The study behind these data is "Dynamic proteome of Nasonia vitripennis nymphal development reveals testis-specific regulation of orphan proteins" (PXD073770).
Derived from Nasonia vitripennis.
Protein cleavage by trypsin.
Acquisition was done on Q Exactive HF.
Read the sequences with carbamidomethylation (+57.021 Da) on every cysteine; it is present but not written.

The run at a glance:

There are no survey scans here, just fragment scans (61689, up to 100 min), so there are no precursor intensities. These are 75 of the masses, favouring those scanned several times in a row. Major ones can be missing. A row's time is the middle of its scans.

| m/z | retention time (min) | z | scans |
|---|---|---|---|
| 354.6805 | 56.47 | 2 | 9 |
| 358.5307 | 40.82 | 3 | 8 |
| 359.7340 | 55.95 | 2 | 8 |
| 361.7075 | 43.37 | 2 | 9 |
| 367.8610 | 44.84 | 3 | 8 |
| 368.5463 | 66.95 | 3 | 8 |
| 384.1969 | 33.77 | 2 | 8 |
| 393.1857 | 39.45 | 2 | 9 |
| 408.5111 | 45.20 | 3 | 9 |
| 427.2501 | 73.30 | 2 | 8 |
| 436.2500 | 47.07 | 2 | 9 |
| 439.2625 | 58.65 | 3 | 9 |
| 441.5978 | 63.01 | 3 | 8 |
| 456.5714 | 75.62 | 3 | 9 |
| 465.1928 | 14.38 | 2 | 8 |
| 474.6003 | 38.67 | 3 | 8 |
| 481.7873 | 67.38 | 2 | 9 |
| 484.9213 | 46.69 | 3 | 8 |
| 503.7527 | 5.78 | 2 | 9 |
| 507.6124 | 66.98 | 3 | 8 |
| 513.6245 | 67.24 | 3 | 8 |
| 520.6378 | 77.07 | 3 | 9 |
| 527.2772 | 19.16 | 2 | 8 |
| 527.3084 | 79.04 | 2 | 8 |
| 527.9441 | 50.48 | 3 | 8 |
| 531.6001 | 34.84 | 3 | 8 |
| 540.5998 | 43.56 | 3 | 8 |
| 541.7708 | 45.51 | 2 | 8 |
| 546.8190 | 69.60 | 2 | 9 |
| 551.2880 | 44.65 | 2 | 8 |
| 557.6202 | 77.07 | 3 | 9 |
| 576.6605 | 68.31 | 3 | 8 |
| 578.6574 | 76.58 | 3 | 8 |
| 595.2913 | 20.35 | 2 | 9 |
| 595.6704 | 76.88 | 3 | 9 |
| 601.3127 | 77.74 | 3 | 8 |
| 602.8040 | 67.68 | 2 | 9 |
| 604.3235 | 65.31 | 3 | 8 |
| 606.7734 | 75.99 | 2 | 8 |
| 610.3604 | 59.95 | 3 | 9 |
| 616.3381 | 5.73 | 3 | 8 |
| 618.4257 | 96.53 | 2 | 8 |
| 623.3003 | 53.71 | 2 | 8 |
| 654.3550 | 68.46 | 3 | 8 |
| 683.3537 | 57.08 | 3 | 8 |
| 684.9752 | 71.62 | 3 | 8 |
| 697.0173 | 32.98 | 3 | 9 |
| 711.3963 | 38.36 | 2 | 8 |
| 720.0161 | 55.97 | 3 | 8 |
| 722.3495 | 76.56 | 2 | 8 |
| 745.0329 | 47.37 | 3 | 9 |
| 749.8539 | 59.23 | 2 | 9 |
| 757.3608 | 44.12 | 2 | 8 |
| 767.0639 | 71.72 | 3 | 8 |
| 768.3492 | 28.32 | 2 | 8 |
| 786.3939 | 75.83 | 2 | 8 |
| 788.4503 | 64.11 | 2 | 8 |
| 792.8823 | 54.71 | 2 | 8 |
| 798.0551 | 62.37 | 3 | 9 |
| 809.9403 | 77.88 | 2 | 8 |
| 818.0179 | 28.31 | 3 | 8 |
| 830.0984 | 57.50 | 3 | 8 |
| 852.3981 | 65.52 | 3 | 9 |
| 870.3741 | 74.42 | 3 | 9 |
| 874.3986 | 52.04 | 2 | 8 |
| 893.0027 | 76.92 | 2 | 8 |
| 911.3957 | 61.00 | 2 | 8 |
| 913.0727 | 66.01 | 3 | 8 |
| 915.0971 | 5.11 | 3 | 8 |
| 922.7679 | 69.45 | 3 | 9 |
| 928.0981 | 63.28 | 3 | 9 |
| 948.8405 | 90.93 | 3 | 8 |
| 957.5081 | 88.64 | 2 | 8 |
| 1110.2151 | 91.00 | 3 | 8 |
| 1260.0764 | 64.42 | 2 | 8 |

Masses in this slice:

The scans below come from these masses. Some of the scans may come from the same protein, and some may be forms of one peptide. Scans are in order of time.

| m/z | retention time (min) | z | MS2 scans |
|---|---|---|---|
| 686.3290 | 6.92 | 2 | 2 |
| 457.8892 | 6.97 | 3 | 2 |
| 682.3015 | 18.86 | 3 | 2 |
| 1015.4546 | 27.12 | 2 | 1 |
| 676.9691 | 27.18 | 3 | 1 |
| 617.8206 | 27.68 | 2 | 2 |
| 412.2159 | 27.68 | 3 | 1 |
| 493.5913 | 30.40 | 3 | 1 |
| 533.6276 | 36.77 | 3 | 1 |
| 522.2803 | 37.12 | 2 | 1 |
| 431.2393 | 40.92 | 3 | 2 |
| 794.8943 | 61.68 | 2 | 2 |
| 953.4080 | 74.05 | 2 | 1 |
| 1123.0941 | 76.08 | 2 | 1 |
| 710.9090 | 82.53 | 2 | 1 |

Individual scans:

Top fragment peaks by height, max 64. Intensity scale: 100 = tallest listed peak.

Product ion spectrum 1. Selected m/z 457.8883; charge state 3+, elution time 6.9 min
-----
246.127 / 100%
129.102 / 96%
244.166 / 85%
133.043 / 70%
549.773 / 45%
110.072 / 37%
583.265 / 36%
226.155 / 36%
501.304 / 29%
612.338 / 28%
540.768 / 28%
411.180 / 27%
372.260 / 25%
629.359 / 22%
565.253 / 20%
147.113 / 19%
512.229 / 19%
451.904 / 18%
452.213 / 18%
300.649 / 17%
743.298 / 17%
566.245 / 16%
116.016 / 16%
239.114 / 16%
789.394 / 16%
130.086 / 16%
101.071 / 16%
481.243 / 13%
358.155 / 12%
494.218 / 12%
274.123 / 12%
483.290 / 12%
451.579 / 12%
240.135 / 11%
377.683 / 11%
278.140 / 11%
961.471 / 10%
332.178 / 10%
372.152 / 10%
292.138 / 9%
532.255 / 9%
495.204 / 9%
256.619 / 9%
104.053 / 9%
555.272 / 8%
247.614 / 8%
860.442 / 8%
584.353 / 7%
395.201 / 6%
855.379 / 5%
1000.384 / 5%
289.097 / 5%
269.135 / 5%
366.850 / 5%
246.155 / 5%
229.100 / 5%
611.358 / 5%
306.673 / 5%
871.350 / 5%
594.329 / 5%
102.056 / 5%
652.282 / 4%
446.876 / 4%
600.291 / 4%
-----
ID: CIHTACQEKPK
P(correct): 0.99
Source protein: Bifunctional glutamate/proline--tRNA ligase (A0A7M7QFY7)
Fragment assignments: 101.071 imm(Q), 102.056 imm(E), 110.072 imm(H), 129.102 y1-H2O, 130.086 y1-NH3, 133.043 a1, 147.113 y1, 226.155 y2-H2O, 239.114 internal HT, 244.166 y2, 246.127 a2, 247.614 b4-H2O++, 256.619 b4++, 274.123 b2, 289.097 internal CQ, 292.138 b5++, 306.673 y5-NH3++, 366.850 y9+++, 372.152 b6++, 372.260 y3, 395.201 y6++, 411.180 b3, 452.213 p-NH3+++, 481.243 y8++, 483.290 y4-H2O, 494.218 b4-H2O, 501.304 y4, 512.229 b4, 540.768 y9-H2O++, 549.773 y9++, 555.272 a5, 565.253 b5-H2O, 583.265 b5, 611.358 y5-H2O, 612.338 y5-NH3, 629.359 y5, 743.298 b6, 789.394 y6, 871.350 b7, 961.471 y8

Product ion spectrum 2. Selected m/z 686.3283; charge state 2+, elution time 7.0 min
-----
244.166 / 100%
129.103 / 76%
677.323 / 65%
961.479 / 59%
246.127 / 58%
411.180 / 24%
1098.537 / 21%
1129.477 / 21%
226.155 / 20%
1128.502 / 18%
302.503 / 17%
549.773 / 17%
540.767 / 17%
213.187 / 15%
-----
Same neutral mass as scan 1, at another charge and at about the same time. Shared peaks include scan 1's b3, y2, y8 and y9++.
ID: CIHTACQEKPK
P(correct): 0.90
Source protein: Bifunctional glutamate/proline--tRNA ligase (A0A7M7QFY7)
Fragment assignments: 129.103 y1-H2O, 226.155 y2-H2O, 244.166 y2, 246.127 a2, 411.180 b3, 540.767 y9-H2O++, 549.773 y9++, 677.323 p-H2O++, 961.479 y8, 1098.537 y9, 1128.502 b9

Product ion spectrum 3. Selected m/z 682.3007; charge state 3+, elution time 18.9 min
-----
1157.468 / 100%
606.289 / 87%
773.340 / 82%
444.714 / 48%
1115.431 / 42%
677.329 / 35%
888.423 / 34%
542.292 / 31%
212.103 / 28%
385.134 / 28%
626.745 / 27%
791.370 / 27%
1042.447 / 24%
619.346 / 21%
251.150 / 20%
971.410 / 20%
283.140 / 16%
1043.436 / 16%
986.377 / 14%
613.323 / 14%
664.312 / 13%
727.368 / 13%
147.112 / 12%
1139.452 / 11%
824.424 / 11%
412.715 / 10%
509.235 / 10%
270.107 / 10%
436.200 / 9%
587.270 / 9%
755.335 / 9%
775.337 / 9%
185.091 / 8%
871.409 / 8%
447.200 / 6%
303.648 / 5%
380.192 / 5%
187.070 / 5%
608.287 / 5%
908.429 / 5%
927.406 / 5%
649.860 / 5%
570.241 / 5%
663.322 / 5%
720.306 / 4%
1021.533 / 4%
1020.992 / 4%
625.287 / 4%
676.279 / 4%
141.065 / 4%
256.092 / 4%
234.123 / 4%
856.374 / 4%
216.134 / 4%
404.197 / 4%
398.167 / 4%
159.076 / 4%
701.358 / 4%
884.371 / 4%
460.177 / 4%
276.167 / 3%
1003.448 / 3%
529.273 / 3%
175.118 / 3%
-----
ID: ADSVREDPGDDPNAPSM(+15.99)GAK
P(correct): 0.99
Source protein: Bifunctional glutamate/proline--tRNA ligase (A0A7M7QFY7)
Fragment assignments: 147.112 y1, 159.076 a2, 185.091 internal PS, 187.070 b2, 212.103 internal PN, 256.092 b3-H2O, 270.107 internal DPG, 283.140 internal PNA, 303.648 y6++, 380.192 internal PNAP, 385.134 internal DPGD, 398.167 internal DPNA, 404.197 y4-H2O, 412.715 y9-CH4SO++, 436.200 y9-NH3++, 444.714 y9++, 509.235 y5, 529.273 b5, 542.292 y6-CH4SO, 570.241 b11-H2O++, 606.289 y6, 676.279 b13-NH3++, 677.329 y7, 720.306 b14++, 727.368 y8-CH4SO, 755.335 b7-H2O, 773.340 b7, 791.370 y8, 824.424 y9-CH4SO, 871.409 y9-NH3, 888.423 y9, 927.406 b9, 1003.448 y10, 1042.447 b10, 1139.452 b11-H2O, 1157.468 b11

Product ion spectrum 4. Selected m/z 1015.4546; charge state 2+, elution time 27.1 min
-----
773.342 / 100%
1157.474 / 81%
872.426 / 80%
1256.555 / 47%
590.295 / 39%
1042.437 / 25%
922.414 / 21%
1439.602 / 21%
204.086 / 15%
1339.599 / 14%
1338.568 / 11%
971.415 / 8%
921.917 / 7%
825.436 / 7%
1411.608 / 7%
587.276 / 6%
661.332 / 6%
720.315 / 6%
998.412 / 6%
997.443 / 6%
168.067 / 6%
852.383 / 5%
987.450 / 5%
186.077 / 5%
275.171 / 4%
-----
ID: ADSVREDPGDDPNAPSMGAK selected as M+1
P(correct): 0.90
Source protein: Bifunctional glutamate/proline--tRNA ligase (A0A7M7QFY7)
Fragment assignments: 275.171 y3, 590.295 y6, 661.332 y7, 773.342 b7, 852.383 b8-H2O, 872.426 y9, 921.917 y18++, 922.414 y18++ isotope, 987.450 y10, 1042.437 b10, 1157.474 b11, 1256.555 y13, 1411.608 a14, 1439.602 b14

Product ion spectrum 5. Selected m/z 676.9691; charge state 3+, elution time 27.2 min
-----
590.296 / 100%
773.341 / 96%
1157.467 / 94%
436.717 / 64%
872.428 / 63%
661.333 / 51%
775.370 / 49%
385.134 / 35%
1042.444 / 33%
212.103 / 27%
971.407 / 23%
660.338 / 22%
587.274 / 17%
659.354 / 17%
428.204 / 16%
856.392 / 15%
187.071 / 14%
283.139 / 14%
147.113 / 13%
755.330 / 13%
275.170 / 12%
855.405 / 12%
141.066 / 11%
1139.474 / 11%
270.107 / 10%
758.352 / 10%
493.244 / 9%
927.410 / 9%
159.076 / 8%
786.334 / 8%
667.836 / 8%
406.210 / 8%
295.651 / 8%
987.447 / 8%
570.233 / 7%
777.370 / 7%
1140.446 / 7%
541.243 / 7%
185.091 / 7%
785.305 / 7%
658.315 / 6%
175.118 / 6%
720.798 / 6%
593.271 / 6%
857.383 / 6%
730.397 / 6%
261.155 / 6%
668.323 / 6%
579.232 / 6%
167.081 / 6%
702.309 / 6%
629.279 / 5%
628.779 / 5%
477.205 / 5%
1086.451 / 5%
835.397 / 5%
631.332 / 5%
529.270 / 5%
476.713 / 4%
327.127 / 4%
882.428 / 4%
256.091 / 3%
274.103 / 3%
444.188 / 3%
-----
Compared with scan 3, this peptide measures about 15.99 Da lighter. Shared peaks include scan 3's b2, b5, b7, b9, b10, b11 and y1. Shifted by that mass, divided by the ion's charge: that scan's y5 to 493.244, y6 to 590.296, y6++ to 295.651, y7 to 661.333, y8 to 775.370.
ID: ADSVREDPGDDPNAPSMGAK
P(correct): 0.99
Source protein: Bifunctional glutamate/proline--tRNA ligase (A0A7M7QFY7)
Fragment assignments: 147.113 y1, 159.076 a2, 167.081 internal PS-H2O, 185.091 internal PS, 187.071 b2, 212.103 internal PN, 256.091 b3-H2O, 270.107 internal DPG, 274.103 b3, 275.170 y3, 283.139 internal PNA, 295.651 y6++, 327.127 internal DPN, 385.134 internal DPGD, 406.210 y4, 428.204 y9-NH3++, 436.717 y9++, 444.188 internal PSMGA, 493.244 y5, 529.270 b5, 570.233 b11-H2O++, 579.232 b11++, 590.296 y6, 628.779 y13++, 629.279 y13++ isotope, 658.315 b6, 661.333 y7, 755.330 b7-H2O, 758.352 y8-NH3, 773.341 b7, 775.370 y8, 855.405 y9-NH3, 872.428 y9, 927.410 b9, 987.447 y10, 1042.444 b10, 1140.446 b11-NH3, 1157.467 b11

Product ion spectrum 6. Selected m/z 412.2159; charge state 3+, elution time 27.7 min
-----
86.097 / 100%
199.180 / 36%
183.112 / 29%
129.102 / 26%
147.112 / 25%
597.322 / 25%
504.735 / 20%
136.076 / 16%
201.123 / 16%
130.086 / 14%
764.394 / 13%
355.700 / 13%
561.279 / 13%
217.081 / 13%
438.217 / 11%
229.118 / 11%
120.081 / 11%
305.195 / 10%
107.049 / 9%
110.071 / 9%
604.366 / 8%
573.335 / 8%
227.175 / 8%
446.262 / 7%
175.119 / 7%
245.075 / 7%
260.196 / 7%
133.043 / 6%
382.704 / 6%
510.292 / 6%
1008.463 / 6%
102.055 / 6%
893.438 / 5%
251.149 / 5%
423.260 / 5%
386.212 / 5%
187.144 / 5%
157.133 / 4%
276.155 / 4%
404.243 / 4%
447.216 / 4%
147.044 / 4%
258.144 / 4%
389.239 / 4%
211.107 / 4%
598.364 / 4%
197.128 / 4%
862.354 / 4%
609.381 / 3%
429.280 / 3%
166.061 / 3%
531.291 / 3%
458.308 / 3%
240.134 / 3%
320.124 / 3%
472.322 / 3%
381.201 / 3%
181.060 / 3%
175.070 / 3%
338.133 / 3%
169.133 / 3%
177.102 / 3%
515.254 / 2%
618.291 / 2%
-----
ID: LLDECSKLEK
P(correct): 0.99
Source protein: Bifunctional glutamate/proline--tRNA ligase (A0A7M7QFY7)
Fragment assignments: 86.097 imm(L/I), 102.055 imm(E), 129.102 y1-H2O, 130.086 y1-NH3, 133.043 imm(C(cam)), 147.112 y1, 199.180 a2, 201.123 internal LD-CO, 217.081 internal DE-CO, 227.175 b2, 229.118 internal LD, 245.075 internal DE, 258.144 y2-H2O, 276.155 y2, 382.704 y6++, 389.239 y3, 438.217 y7-H2O++, 504.735 y8++, 561.279 y9++, 604.366 y5, 764.394 y6, 893.438 y7, 1008.463 y8

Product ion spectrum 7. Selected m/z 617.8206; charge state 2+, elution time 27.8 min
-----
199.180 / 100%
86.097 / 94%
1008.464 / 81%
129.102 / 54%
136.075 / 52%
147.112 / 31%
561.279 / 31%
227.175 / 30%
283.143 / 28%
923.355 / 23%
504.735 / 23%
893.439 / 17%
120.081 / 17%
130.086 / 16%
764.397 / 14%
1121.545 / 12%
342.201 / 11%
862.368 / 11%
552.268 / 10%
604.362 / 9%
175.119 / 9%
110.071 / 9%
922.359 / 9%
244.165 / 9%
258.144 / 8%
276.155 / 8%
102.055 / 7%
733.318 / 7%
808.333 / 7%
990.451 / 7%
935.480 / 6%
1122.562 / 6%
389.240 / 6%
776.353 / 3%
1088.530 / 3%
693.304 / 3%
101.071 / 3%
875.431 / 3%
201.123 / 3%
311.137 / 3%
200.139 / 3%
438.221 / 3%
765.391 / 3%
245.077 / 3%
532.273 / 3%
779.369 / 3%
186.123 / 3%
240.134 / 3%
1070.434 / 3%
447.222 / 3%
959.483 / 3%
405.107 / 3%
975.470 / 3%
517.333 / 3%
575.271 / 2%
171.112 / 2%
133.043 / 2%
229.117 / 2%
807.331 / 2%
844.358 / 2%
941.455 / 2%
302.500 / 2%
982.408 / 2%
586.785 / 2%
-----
The same neutral mass as scan 6, in a different charge state and at about the same time. Shared peaks include scan 6's y2, y3, y5, y6, y7, y8, y8++ and y9++.
ID: LLDECSKLEK
P(correct): 0.99
Source protein: Bifunctional glutamate/proline--tRNA ligase (A0A7M7QFY7)
Fragment assignments: 86.097 imm(L/I), 102.055 imm(E), 129.102 y1-H2O, 130.086 y1-NH3, 133.043 imm(C(cam)), 147.112 y1, 199.180 a2, 201.123 internal LD-CO, 227.175 b2, 229.117 internal LD, 245.077 internal DE, 258.144 y2-H2O, 276.155 y2, 342.201 b3, 389.240 y3, 405.107 internal DEC, 438.221 y7-H2O++, 447.222 y7++, 504.735 y8++, 517.333 y4, 552.268 y9-H2O++, 561.279 y9++, 604.362 y5, 764.397 y6, 875.431 y7-H2O, 893.439 y7, 959.483 b8, 990.451 y8-H2O, 1008.464 y8, 1088.530 b9, 1121.545 y9

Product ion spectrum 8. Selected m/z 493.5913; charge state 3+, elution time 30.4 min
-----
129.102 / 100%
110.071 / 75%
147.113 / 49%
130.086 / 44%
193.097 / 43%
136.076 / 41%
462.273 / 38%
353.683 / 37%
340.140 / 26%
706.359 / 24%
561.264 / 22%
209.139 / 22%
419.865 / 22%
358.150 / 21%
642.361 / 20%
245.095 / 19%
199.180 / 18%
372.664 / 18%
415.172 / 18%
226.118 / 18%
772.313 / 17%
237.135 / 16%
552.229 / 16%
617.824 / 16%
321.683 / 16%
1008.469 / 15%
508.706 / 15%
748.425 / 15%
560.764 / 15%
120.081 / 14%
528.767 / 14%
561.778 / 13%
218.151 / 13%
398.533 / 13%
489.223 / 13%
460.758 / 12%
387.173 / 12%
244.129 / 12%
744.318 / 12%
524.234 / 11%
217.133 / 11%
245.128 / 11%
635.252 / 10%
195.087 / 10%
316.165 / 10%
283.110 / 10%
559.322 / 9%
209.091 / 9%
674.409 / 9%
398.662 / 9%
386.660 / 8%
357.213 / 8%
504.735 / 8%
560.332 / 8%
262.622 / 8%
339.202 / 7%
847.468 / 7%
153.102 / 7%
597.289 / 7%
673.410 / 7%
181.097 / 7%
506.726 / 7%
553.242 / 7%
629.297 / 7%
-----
ID: DKLLDECSKLEK selected as M+1
P(correct): 0.65
Runners-up: anything else [0.35]
Source protein: Bifunctional glutamate/proline--tRNA ligase (A0A7M7QFY7), if the peptide is right
Fragment assignments: 129.102 y1-H2O, 130.086 y1-NH3, 147.113 y1, 226.118 b2-H2O, 244.129 b2, 339.202 b3-H2O, 357.213 b3, 504.735 y8++, 617.824 y10++, 1008.469 y8

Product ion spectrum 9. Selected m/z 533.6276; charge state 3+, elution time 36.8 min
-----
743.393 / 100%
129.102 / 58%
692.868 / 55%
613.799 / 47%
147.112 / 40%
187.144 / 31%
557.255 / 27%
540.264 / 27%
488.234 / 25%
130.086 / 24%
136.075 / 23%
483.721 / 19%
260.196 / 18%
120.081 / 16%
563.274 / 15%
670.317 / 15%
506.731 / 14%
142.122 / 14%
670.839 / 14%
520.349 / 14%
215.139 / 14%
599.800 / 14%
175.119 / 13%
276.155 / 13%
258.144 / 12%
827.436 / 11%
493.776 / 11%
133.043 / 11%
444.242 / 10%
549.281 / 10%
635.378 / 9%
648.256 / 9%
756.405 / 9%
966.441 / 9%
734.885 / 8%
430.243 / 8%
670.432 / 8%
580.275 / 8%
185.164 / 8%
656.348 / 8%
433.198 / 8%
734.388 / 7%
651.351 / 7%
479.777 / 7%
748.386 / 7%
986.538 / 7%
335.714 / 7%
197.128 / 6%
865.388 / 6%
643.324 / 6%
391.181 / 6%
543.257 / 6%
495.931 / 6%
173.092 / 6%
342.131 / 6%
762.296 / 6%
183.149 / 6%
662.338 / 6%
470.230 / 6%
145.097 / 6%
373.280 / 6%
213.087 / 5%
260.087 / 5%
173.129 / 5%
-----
ID: ITANRAEAHDFLLK
P(correct): 0.99
Source protein: Bifunctional glutamate/proline--tRNA ligase (A0A7M7QFY7)
Fragment assignments: 120.081 imm(F), 129.102 y1-H2O, 130.086 y1-NH3, 145.097 internal TA-CO, 147.112 y1, 173.092 internal TA, 187.144 y3++, 197.128 b2-H2O, 215.139 b2, 260.196 y2, 373.280 y3, 495.931 y13+++, 520.349 y4, 540.264 b10++, 613.799 b11++, 635.378 y5, 692.868 y12++, 734.388 y13-H2O++, 734.885 y13-NH3++, 743.393 y13++, 756.405 b7, 827.436 b8

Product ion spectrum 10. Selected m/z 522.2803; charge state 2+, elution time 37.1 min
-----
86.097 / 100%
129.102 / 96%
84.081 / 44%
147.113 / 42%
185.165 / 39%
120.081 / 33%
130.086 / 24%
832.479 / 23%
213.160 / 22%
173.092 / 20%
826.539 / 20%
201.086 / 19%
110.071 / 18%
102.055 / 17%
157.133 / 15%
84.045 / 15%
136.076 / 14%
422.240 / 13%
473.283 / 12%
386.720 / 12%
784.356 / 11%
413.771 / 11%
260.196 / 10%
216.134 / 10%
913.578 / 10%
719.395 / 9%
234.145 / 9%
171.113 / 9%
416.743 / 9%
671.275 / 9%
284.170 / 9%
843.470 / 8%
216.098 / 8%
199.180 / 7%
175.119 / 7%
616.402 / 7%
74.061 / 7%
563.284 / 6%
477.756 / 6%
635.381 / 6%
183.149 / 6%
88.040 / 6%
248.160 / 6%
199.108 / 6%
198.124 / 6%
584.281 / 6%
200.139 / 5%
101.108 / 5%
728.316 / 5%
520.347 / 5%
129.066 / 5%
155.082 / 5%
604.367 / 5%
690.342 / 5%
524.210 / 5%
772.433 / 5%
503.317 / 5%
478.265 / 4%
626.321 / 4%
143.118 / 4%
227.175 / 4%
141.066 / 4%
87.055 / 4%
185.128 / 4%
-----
Compared with scan 9, this peptide measures about 555.31 Da lighter. Recurring here: scan 9's y1, y2, y4 and y5. Shifted by that mass: that scan's b7 to 201.086 (b2 here).
ID: AEAHDFLLK
P(correct): 0.99
Source protein: Bifunctional glutamate/proline--tRNA ligase (A0A7M7QFY7)
Fragment assignments: 84.045 imm(E-H2O), 84.081 imm(K-NH3), 86.097 imm(L/I), 88.040 imm(D), 101.108 imm(K), 102.055 imm(E), 110.071 imm(H), 120.081 imm(F), 129.102 y1-H2O, 130.086 y1-NH3, 147.113 y1, 173.092 a2, 201.086 b2, 260.196 y2, 386.720 y6++, 422.240 y7++, 477.756 y8-H2O++, 503.317 y4-NH3, 520.347 y4, 524.210 b5, 635.381 y5, 671.275 b6, 772.433 y6, 784.356 b7, 843.470 y7

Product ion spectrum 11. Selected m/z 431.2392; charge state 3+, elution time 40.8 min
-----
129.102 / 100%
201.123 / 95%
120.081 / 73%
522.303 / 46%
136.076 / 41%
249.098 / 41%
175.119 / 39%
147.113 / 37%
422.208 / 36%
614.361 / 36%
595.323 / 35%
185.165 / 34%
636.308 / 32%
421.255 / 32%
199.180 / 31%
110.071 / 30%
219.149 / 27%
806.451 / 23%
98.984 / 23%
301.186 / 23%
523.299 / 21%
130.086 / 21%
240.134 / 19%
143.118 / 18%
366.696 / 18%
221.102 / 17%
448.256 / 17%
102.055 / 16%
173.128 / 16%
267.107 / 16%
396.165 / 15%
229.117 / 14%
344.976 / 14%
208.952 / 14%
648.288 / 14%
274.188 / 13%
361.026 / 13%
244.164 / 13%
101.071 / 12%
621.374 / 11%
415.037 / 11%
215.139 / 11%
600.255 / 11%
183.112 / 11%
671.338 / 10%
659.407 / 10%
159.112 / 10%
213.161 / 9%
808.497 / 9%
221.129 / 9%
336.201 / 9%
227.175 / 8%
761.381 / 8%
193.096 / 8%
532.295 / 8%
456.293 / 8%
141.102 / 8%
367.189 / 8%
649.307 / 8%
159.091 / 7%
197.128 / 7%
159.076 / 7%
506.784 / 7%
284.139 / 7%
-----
ID: DLEKGQVTFVR
P(correct): 0.99
Source protein: Bifunctional glutamate/proline--tRNA ligase (A0A7M7QFY7)
Fragment assignments: 101.071 imm(Q), 102.055 imm(E), 120.081 imm(F), 175.119 y1, 201.123 a2, 229.117 b2, 274.188 y2, 421.255 y3, 522.303 y4, 523.299 y9-H2O++, 532.295 y9++, 621.374 y5, 671.338 b6, 806.451 y7

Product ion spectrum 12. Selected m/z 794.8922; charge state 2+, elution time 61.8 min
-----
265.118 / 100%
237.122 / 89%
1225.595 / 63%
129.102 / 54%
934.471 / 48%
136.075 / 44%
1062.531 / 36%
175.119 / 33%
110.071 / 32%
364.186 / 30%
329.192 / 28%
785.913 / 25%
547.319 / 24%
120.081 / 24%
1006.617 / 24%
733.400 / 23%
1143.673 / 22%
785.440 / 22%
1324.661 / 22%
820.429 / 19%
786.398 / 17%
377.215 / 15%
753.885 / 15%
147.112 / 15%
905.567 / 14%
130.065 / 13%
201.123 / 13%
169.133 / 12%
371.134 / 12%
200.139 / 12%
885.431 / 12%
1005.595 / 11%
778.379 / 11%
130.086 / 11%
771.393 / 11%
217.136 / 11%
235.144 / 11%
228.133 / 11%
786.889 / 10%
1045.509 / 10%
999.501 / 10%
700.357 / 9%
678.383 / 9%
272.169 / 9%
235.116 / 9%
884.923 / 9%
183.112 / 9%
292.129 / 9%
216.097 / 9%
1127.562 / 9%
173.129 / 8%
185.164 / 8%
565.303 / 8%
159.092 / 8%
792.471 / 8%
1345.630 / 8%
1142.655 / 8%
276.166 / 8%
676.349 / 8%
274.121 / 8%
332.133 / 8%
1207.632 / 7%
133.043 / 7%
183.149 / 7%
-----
ID: TYVYQNSWGLTTR
P(correct): 0.99
Source protein: Bifunctional glutamate/proline--tRNA ligase (A0A7M7QFY7)
Fragment assignments: 136.075 imm(Y), 159.092 imm(W), 175.119 y1, 237.122 a2, 265.118 b2, 276.166 y2, 292.129 internal YQ, 364.186 b3, 377.215 y3, 547.319 y5, 733.400 y6, 820.429 y7, 934.471 y8, 1045.509 y9-NH3, 1062.531 y9, 1225.595 y10, 1324.661 y11

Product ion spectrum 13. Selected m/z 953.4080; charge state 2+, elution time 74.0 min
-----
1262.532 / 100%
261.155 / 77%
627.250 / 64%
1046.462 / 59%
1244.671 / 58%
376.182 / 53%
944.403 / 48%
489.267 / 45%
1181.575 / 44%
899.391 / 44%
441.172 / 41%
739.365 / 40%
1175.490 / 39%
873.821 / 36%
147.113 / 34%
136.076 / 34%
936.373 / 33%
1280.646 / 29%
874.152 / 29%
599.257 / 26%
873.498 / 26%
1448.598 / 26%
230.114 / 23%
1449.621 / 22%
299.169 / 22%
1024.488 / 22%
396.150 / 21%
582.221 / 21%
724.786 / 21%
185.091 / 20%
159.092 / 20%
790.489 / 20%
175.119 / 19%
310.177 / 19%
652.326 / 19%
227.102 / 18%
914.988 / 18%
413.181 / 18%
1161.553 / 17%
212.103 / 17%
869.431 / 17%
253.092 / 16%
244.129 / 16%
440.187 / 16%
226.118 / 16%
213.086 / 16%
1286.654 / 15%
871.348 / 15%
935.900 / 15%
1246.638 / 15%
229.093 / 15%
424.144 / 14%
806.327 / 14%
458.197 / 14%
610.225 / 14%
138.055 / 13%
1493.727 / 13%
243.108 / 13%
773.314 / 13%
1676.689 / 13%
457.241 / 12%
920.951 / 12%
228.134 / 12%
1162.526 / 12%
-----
ID: QTNNWSEFCSYLDNK
P(correct): 0.99
Source protein: Bifunctional glutamate/proline--tRNA ligase (A0A7M7QFY7)
Fragment assignments: 136.076 imm(Y), 147.113 y1, 159.092 imm(W), 212.103 b2-H2O, 213.086 b2-NH3, 229.093 internal NN, 230.114 b2, 244.129 y2-NH3, 261.155 y2, 376.182 y3, 440.187 b4-H2O, 441.172 b4-NH3, 458.197 b4, 489.267 y4, 627.250 b5-NH3, 652.326 y5, 739.365 y6, 773.314 y12-NH3++, 899.391 y7, 944.403 p-H2O++, 1046.462 y8, 1175.490 y9, 1262.532 y10, 1448.598 y11, 1676.689 y13

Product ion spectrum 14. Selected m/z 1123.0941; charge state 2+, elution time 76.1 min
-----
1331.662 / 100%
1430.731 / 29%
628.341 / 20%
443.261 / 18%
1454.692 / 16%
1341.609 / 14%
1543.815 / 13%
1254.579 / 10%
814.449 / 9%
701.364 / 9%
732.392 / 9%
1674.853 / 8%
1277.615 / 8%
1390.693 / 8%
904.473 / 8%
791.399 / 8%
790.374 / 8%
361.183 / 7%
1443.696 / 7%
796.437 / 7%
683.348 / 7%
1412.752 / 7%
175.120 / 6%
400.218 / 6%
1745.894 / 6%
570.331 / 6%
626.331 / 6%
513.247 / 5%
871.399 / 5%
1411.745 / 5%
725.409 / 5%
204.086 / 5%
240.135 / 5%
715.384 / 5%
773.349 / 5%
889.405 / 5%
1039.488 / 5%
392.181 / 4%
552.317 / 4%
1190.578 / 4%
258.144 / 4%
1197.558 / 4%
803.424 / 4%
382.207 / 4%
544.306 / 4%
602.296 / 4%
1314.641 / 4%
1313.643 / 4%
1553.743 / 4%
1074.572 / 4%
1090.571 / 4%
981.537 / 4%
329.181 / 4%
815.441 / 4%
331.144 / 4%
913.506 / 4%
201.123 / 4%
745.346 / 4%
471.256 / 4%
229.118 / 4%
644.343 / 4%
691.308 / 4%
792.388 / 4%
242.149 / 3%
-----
ID: VASIQAMIVPCGITASTTPAQK selected as M+1
P(correct): 0.99
Source protein: Bifunctional glutamate/proline--tRNA ligase (A0A7M7QFY7)
Fragment assignments: 201.123 internal SI, 240.135 b3-H2O, 242.149 internal IQ, 258.144 b3, 329.181 y3-NH3, 331.144 internal QAM, 400.218 internal ASIQ, 443.261 y4, 544.306 y5, 552.317 b6-H2O, 683.348 b7-H2O, 701.364 b7, 732.392 y7, 796.437 b8-H2O, 803.424 y8, 814.449 b8, 904.473 y9, 1074.572 y11, 1313.643 y13-H2O, 1314.641 y13-NH3, 1331.662 y13, 1430.731 y14, 1543.815 y15, 1674.853 y16, 1745.894 y17

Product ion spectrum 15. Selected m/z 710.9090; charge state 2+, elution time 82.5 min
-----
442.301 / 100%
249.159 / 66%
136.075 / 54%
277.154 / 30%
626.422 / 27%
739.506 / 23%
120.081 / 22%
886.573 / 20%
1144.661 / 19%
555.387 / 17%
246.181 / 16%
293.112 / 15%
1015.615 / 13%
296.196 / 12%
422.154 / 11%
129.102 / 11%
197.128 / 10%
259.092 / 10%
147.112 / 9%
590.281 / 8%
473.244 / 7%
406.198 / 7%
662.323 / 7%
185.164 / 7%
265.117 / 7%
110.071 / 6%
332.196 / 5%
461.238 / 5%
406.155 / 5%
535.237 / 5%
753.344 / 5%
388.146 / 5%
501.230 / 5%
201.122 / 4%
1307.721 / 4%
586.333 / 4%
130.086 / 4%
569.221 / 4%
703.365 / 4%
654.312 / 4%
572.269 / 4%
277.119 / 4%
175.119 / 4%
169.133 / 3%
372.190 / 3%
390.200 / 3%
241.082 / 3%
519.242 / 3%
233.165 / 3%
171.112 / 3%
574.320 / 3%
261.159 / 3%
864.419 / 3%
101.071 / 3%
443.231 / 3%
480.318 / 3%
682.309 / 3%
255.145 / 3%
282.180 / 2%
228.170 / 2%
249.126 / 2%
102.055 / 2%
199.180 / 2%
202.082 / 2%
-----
ID: IYEEFLAIPVVK
P(correct): 0.99
Source protein: Bifunctional glutamate/proline--tRNA ligase (A0A7M7QFY7)
Fragment assignments: 102.055 imm(E), 120.081 imm(F), 129.102 y1-H2O, 130.086 y1-NH3, 136.075 imm(Y), 147.112 y1, 169.133 internal PV-CO, 197.128 internal PV, 228.170 y2-H2O, 233.165 internal FL-CO, 241.082 internal EE-H2O, 246.181 y2, 249.159 a2, 259.092 internal EE, 261.159 internal FL, 265.117 internal YE-CO, 277.119 internal EF, 277.154 b2, 282.180 internal AIP, 293.112 internal YE, 296.196 internal PVV, 332.196 internal FLA, 372.190 internal EFL-H2O, 390.200 internal EFL, 406.198 b3, 422.154 internal YEE, 442.301 y4, 461.238 internal EFLA, 519.242 internal EEFL, 535.237 b4, 555.387 y5, 569.221 internal YEEF, 626.422 y6, 654.312 a5, 682.309 b5, 739.506 y7, 886.573 y8, 1015.615 y9, 1144.661 y10, 1307.721 y11

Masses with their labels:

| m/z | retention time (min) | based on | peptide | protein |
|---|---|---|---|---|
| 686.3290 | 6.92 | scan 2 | CIHTACQEKPK | Bifunctional glutamate/proline--tRNA ligase (A0A7M7QFY7) |
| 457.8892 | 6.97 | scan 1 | CIHTACQEKPK | Bifunctional glutamate/proline--tRNA ligase (A0A7M7QFY7) |
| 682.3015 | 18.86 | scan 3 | ADSVREDPGDDPNAPSM(+15.99)GAK | Bifunctional glutamate/proline--tRNA ligase (A0A7M7QFY7) |
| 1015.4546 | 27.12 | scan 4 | ADSVREDPGDDPNAPSMGAK selected as M+1 | Bifunctional glutamate/proline--tRNA ligase (A0A7M7QFY7) |
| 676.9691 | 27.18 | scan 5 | ADSVREDPGDDPNAPSMGAK | Bifunctional glutamate/proline--tRNA ligase (A0A7M7QFY7) |
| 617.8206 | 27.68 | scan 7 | LLDECSKLEK | Bifunctional glutamate/proline--tRNA ligase (A0A7M7QFY7) |
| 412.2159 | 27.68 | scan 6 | LLDECSKLEK | Bifunctional glutamate/proline--tRNA ligase (A0A7M7QFY7) |
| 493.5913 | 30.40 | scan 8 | DKLLDECSKLEK selected as M+1 (uncertain) | Bifunctional glutamate/proline--tRNA ligase (A0A7M7QFY7), if the peptide is right |
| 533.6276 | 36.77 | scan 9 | ITANRAEAHDFLLK | Bifunctional glutamate/proline--tRNA ligase (A0A7M7QFY7) |
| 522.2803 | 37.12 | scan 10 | AEAHDFLLK | Bifunctional glutamate/proline--tRNA ligase (A0A7M7QFY7) |
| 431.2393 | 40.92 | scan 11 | DLEKGQVTFVR | Bifunctional glutamate/proline--tRNA ligase (A0A7M7QFY7) |
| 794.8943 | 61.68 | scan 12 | TYVYQNSWGLTTR | Bifunctional glutamate/proline--tRNA ligase (A0A7M7QFY7) |
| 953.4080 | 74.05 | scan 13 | QTNNWSEFCSYLDNK | Bifunctional glutamate/proline--tRNA ligase (A0A7M7QFY7) |
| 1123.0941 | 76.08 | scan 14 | VASIQAMIVPCGITASTTPAQK selected as M+1 | Bifunctional glutamate/proline--tRNA ligase (A0A7M7QFY7) |
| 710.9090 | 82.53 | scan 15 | IYEEFLAIPVVK | Bifunctional glutamate/proline--tRNA ligase (A0A7M7QFY7) |

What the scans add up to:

- Scans 1, 2, 3, 4, 5, 6, 7, 9, 10, 11, 12, 13, 14 and 15: 10 peptides of Bifunctional glutamate/proline--tRNA ligase (A0A7M7QFY7). These scans cover residues 1383-1394, 1453-1465, 1486-1507, 1510-1519, 1561-1571, 1578-1591, 1614-1628, 1647-1666 and 1687-1697 of its 1706 residues. Scan 8 may belong here too.